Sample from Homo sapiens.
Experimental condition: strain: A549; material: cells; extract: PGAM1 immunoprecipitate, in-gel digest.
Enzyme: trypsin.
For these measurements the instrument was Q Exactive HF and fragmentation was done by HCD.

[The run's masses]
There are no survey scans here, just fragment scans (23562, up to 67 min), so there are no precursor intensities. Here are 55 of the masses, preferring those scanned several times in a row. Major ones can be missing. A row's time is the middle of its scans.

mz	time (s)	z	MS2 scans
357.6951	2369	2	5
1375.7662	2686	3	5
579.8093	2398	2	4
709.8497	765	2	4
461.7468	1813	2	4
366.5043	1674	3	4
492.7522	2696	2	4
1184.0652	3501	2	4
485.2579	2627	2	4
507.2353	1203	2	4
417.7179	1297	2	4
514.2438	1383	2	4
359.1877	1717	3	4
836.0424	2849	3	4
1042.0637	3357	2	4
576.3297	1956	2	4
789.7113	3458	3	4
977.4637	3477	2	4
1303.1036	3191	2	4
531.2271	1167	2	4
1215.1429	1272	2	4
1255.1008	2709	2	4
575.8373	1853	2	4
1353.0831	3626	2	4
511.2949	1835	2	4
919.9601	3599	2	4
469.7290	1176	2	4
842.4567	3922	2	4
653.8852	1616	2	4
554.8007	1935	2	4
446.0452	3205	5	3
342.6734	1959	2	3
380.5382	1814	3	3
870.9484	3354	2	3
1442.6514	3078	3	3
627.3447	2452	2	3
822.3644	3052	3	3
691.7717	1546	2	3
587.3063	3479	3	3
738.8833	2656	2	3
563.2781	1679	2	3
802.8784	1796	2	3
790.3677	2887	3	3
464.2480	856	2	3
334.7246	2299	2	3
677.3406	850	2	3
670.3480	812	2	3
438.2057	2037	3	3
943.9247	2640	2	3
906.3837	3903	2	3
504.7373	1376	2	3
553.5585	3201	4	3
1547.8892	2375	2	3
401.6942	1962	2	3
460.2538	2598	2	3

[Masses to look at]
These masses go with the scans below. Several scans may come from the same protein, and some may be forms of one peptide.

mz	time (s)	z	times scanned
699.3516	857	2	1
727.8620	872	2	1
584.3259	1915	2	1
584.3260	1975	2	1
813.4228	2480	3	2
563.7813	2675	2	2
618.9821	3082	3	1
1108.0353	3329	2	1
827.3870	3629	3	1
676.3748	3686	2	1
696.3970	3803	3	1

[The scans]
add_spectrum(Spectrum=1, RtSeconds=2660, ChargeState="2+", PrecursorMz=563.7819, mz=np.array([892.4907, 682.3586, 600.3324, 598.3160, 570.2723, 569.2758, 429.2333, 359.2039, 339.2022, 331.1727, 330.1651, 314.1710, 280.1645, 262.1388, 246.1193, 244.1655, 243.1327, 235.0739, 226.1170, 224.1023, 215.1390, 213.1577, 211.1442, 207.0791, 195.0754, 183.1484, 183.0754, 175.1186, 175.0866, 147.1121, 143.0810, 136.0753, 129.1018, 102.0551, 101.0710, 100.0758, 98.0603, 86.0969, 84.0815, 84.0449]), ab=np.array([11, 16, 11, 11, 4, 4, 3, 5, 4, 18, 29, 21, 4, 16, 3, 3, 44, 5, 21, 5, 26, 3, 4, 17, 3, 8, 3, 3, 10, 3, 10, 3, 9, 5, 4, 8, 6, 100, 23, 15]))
Call: M(ox)SPILGYW(ox)K (confidence 0.50)
From: Glutathione S-transferase class-mu 26 kDa isozyme (P08515, Schistosoma japonicum), if the peptide is right
Annotated peaks: 147.1121 y1 +K; 569.2758 y4 +GYW(ox); 682.3586 y5 +L; 892.4907 y7 +PI; 235.0739 b2 +M(ox)S; 129.1018 y1-H2O; 207.0791 a2; 84.0815 Imm-K-NH3; 86.0969 Imm-L/I; 136.0753 Imm-Y

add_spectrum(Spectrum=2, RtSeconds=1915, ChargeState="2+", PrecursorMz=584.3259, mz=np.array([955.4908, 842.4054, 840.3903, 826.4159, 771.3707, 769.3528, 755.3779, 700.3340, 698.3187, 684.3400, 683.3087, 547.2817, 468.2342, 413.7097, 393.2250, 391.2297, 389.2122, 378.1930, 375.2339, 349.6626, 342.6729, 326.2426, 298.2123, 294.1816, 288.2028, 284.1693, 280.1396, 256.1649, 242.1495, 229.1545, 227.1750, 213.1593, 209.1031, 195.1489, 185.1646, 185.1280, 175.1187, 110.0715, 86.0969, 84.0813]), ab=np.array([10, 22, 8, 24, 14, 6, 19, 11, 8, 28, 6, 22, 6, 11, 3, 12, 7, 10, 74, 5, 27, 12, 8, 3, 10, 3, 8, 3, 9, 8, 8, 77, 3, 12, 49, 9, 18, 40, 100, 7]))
Call: LLVSAPAPQ(deam)DR (confidence 0.90)
From: von Willebrand factor A domain-containing protein 7 (VWA7, Q9Y334)
Annotated peaks: 175.1187 y1 +R; 684.3400 y6; 342.6729 y6 2+; 755.3779 y7 +A; 378.1930 y7 2+; 842.4054 y8 +S; 227.1750 b2 +LL; 326.2426 b3 +V; 86.0969 Imm-L/I

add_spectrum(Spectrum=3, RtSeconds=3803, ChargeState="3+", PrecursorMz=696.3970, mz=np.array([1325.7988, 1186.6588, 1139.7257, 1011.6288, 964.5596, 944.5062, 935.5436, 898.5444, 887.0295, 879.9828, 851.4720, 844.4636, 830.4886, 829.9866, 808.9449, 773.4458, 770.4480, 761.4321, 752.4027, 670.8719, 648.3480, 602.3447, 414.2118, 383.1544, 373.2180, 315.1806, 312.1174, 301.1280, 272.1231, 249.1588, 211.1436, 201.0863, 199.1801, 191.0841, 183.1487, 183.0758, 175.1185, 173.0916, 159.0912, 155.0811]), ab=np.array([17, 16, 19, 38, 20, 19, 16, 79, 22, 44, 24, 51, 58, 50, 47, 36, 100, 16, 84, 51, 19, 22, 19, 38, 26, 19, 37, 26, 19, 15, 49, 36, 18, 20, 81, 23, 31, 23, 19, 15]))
Call: MSPILGYWKIKGLVQPTR (confidence 0.99)
From: Glutathione S-transferase class-mu 26 kDa isozyme (P08515, Schistosoma japonicum)
Annotated peaks: 175.1185 y1 +R; 373.2180 y3 +PT; 770.4480 y7; 898.5444 y8 +K; 1011.6288 y9 +I; 1139.7257 y10 +K; 1325.7988 y11 +W; 773.4458 y13 2+ +GY; 829.9866 y14 2+ +L; 191.0841 a2; 159.0912 Imm-W; 830.4886 y14 2+ 13C

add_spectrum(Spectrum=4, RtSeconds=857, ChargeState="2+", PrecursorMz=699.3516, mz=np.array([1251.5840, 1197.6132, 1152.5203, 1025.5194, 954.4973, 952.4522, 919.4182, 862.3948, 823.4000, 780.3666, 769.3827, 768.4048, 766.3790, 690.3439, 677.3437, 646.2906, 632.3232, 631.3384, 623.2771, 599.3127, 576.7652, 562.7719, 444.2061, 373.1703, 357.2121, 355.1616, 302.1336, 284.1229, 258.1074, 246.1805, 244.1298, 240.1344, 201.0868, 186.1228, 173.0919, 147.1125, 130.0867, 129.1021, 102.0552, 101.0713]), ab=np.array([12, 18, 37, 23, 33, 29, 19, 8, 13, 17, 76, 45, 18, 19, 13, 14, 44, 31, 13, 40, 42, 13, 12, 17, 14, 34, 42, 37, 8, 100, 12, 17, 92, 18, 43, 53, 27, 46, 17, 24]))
Call: AETAAKHGEEQVK (confidence 0.95); or AETAAKGHEEQVK (confidence 0.05)
From: Phosphoglycerate mutase 2 (PGAM2, P15259)
Annotated peaks (first sequence): 147.1125 y1 +K; 246.1805 y2 +V; 632.3232 y5 +EEQ; 954.4973 y8 +KHG; 1197.6132 y11 +TAA; 599.3127 y11 2+; 201.0868 b2 +AE; 302.1336 b3 +T; 373.1703 b4 +A; 444.2061 b5 +A; 766.3790 b8 +KHG; 1152.5203 b11 +EEQ; 576.7652 b11 2+; 1251.5840 b12 +V; 129.1021 y1-H2O; 130.0867 y1-NH3; 357.2121 y3-NH3; 284.1229 b3-H2O; 355.1616 b4-H2O; 173.0919 a2; 690.3439 p-H2O 2+; 244.1298 int TAA; 258.1074 int EQ; 101.0713 Imm-Q; 102.0552 Imm-E

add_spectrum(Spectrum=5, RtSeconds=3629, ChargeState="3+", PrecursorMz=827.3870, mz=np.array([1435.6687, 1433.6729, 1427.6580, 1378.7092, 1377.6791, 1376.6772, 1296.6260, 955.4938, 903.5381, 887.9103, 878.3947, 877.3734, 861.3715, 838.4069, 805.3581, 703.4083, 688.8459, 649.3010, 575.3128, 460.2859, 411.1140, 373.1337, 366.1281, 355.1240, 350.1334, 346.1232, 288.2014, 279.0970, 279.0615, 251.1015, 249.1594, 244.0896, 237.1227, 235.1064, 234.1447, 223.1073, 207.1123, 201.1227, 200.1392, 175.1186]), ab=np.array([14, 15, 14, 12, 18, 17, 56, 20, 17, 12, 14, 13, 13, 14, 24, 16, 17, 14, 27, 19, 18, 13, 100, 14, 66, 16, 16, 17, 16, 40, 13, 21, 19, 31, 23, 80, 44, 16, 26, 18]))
Call: YAGLKPGELPT(ph)C(cam)ES(ph)LKDTIAR selected as M+1 (confidence 0.75)
From: Phosphoglycerate mutase 2 (PGAM2, P15259), if the peptide is right
Annotated peaks: 175.1186 y1 +R; 460.2859 y4 +TIA; 575.3128 y5 +D; 703.4083 y6 +K; 235.1064 b2 +YA; 207.1123 a2

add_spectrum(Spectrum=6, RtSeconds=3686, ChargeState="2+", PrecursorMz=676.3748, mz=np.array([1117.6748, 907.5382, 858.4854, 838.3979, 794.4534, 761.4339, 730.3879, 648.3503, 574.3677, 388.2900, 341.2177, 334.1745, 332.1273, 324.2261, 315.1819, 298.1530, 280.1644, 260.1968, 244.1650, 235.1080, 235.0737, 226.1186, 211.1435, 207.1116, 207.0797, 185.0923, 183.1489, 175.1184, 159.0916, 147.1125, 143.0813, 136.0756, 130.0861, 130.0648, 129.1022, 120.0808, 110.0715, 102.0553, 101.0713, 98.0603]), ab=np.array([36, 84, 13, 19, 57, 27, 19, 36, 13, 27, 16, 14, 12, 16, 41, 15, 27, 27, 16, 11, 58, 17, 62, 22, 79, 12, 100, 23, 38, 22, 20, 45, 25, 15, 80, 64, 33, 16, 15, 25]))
Call: M(ox)SPILGYWKIK (confidence 0.99)
From: Glutathione S-transferase class-mu 26 kDa isozyme (P08515, Schistosoma japonicum)
Annotated peaks: 147.1125 y1 +K; 260.1968 y2 +I; 388.2900 y3 +K; 574.3677 y4 +W; 794.4534 y6 +GY; 907.5382 y7 +L; 1117.6748 y9 +PI; 235.0737 b2 +M(ox)S; 332.1273 b3 +P; 129.1022 y1-H2O; 130.0861 y1-NH3; 207.0797 a2; 183.1489 int PI-CO; 185.0923 int SP; 211.1435 int PI; 315.1819 int WK; 324.2261 int PIL; 334.1745 int LGY; 730.3879 int PILGYW; 136.0756 Imm-Y; 159.0916 Imm-W

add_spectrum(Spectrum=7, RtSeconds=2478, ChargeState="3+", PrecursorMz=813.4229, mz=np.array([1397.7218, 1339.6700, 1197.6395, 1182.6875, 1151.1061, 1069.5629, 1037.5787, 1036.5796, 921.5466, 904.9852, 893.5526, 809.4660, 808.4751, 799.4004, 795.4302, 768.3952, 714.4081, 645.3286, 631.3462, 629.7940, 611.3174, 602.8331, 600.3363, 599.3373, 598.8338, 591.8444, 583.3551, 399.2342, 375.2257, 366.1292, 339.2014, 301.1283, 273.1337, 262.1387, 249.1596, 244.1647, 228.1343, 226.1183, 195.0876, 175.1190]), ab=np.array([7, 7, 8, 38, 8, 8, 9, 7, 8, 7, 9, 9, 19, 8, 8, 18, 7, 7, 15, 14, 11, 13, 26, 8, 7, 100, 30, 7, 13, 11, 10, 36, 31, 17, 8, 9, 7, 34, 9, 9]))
Call: HYGGLTGLNKAETAAKHGEEQVK (confidence 0.60)
From: Phosphoglycerate mutase 2 (PGAM2, P15259), if the peptide is right
Annotated peaks: 1197.6395 y11; 1397.7218 y13 +AE; 1069.5629 y21 2+; 1151.1061 y22 2+ +Y; 301.1283 b2 +HY; 799.4004 b8; 273.1337 a2

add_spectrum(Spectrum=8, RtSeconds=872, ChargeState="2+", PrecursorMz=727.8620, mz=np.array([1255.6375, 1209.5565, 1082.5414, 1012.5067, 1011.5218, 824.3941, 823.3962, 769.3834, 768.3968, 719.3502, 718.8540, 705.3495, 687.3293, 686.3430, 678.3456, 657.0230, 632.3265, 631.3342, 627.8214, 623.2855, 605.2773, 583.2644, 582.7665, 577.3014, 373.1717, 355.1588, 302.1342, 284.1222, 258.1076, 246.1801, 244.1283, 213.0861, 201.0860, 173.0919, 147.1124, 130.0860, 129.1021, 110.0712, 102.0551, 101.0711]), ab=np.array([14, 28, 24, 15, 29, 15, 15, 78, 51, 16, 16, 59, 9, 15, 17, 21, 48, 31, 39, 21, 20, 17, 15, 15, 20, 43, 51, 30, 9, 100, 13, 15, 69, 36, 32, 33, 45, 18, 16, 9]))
Call: AETAAK(cam)HGEEQVK (confidence 0.40); or AETAAKH(cam)GEEQVK (confidence 0.25)
From: Phosphoglycerate mutase 2 (PGAM2, P15259), if the peptide is right
Annotated peaks (first sequence): 147.1124 y1 +K; 246.1801 y2 +V; 632.3265 y5 +EEQ; 1011.5218 y8 +K(cam)HG; 1082.5414 y9 +A; 577.3014 y10 2+ +A; 627.8214 y11 2+ +T; 201.0860 b2 +AE; 302.1342 b3 +T; 373.1717 b4 +A; 823.3962 b8; 1209.5565 b11 +EEQ; 605.2773 b11 2+; 129.1021 y1-H2O; 130.0860 y1-NH3; 284.1222 b3-H2O; 355.1588 b4-H2O; 173.0919 a2; 718.8540 p-H2O 2+; 719.3502 p-NH3 2+; 244.1283 int TAA; 258.1076 int EQ; 101.0711 Imm-Q; 102.0551 Imm-E; 110.0712 Imm-H; 824.3941 b8 13C

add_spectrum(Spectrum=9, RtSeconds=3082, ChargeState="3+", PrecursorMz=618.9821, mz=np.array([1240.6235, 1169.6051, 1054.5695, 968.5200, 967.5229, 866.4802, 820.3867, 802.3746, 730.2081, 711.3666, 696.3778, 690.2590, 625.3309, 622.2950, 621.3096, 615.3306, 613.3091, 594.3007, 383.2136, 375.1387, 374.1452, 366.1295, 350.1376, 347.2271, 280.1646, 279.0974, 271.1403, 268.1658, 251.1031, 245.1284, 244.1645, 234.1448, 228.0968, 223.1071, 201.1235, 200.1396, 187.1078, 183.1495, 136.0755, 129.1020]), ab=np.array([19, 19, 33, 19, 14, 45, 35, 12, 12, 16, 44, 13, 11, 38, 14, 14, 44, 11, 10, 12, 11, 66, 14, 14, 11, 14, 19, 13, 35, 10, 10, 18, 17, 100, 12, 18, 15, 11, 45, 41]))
Call: ASSVGNVADSTGLAELAHR (confidence 0.90)
From: Isoform 1 of UDP-N-acetylglucosamine--peptide N-acetylglucosaminyltransferase 110 kDa subunit (OGT, O15294-3)
Annotated peaks: 383.2136 y3 +AHR; 625.3309 y5 +EL; 696.3778 y6 +A; 866.4802 y8 +GL; 967.5229 y9 +T; 1054.5695 y10 +S; 1169.6051 y11 +D; 1240.6235 y12 +A; 228.0968 b3-H2O; 613.3091 p-NH3 3+; 271.1403 int VGN

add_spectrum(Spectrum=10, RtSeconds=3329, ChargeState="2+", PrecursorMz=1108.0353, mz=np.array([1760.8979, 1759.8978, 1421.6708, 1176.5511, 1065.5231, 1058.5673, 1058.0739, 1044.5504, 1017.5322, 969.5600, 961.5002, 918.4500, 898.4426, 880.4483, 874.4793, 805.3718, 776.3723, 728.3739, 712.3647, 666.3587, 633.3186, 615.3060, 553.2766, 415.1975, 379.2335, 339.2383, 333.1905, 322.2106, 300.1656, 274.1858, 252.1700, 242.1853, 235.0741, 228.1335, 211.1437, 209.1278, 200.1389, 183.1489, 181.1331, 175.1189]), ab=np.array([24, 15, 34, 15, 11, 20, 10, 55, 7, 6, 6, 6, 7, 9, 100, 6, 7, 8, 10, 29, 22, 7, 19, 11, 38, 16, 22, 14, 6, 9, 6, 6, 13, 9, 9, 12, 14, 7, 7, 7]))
Call: ELKP(ox)T(ph)KPMQFLGDEETVR selected as M+1 (confidence 0.65); or ELKPT(ph)KPM(ox)QFLGDEETVR selected as M+1 (confidence 0.20)
From: Phosphoglycerate mutase 2 (PGAM2, P15259)
Annotated peaks (first sequence): 175.1189 y1 +R; 274.1858 y2 +V; 633.3186 y5 +EET; 805.3718 y7 +GD; 918.4500 y8 +L; 1065.5231 y9 +F; 1421.6708 y12 +PMQ; 615.3060 y5-H2O; 1176.5511 y10-NH3

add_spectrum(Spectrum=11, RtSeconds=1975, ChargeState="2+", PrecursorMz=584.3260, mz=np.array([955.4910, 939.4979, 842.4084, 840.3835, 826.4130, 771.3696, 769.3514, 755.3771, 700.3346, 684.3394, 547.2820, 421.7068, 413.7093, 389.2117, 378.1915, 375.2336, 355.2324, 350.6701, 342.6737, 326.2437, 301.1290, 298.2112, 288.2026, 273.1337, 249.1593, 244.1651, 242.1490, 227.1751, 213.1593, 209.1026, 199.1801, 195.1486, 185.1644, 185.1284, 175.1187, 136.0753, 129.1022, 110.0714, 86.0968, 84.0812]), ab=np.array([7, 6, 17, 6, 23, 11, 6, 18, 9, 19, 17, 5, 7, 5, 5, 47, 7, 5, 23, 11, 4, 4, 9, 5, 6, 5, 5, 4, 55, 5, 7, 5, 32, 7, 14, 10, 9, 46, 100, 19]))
The same precursor as scan 2. The peaks in common include that scan's b2, b3, y1, y6, y6 2+, y7, y7 2+ and y8.
Call: LLVSAPAPQ(deam)DR (confidence 0.90)
From: von Willebrand factor A domain-containing protein 7 (VWA7, Q9Y334)
Annotated peaks: 175.1187 y1 +R; 684.3394 y6; 342.6737 y6 2+; 755.3771 y7 +A; 378.1915 y7 2+; 842.4084 y8 +S; 421.7068 y8 2+; 227.1751 b2 +LL; 326.2437 b3 +V; 199.1801 a2; 86.0968 Imm-L/I

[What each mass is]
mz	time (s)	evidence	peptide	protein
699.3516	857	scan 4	AETAAKHGEEQVK	PGAM2
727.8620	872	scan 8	AETAAK(cam)HGEEQVK (only a guess)	PGAM2, if the peptide is right
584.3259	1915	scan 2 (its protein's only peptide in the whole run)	LLVSAPAPQ(deam)DR	VWA7 (rests on one peptide)
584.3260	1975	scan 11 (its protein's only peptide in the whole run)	LLVSAPAPQ(deam)DR	VWA7 (rests on one peptide)
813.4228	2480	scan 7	HYGGLTGLNKAETAAKHGEEQVK (uncertain)	PGAM2, if the peptide is right
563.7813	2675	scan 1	M(ox)SPILGYW(ox)K (uncertain)	Glutathione S-transferase class-mu 26 kDa isozyme (P08515), if the peptide is right
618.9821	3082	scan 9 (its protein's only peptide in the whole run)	ASSVGNVADSTGLAELAHR	OGT (rests on one peptide)
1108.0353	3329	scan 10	ELKP(ox)T(ph)KPMQFLGDEETVR selected as M+1 (site uncertain)	PGAM2
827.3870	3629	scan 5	YAGLKPGELPT(ph)C(cam)ES(ph)LKDTIAR selected as M+1 (uncertain)	PGAM2, if the peptide is right
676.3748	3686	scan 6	M(ox)SPILGYWKIK	Glutathione S-transferase class-mu 26 kDa isozyme (P08515)
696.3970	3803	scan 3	MSPILGYWKIKGLVQPTR	Glutathione S-transferase class-mu 26 kDa isozyme (P08515)

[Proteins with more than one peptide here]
- Scans 3 and 6: 2 peptides of Glutathione S-transferase class-mu 26 kDa isozyme (P08515, Schistosoma japonicum). These scans cover residues 1-18 of its 218 residues. Scan 1 may belong here too.
- Scans 4 and 10: 2 peptides of Phosphoglycerate mutase 2 (PGAM2, P15259). These scans cover residues 101-113 and 223-240 of its 253 residues. Scans 5, 7 and 8 may belong here too.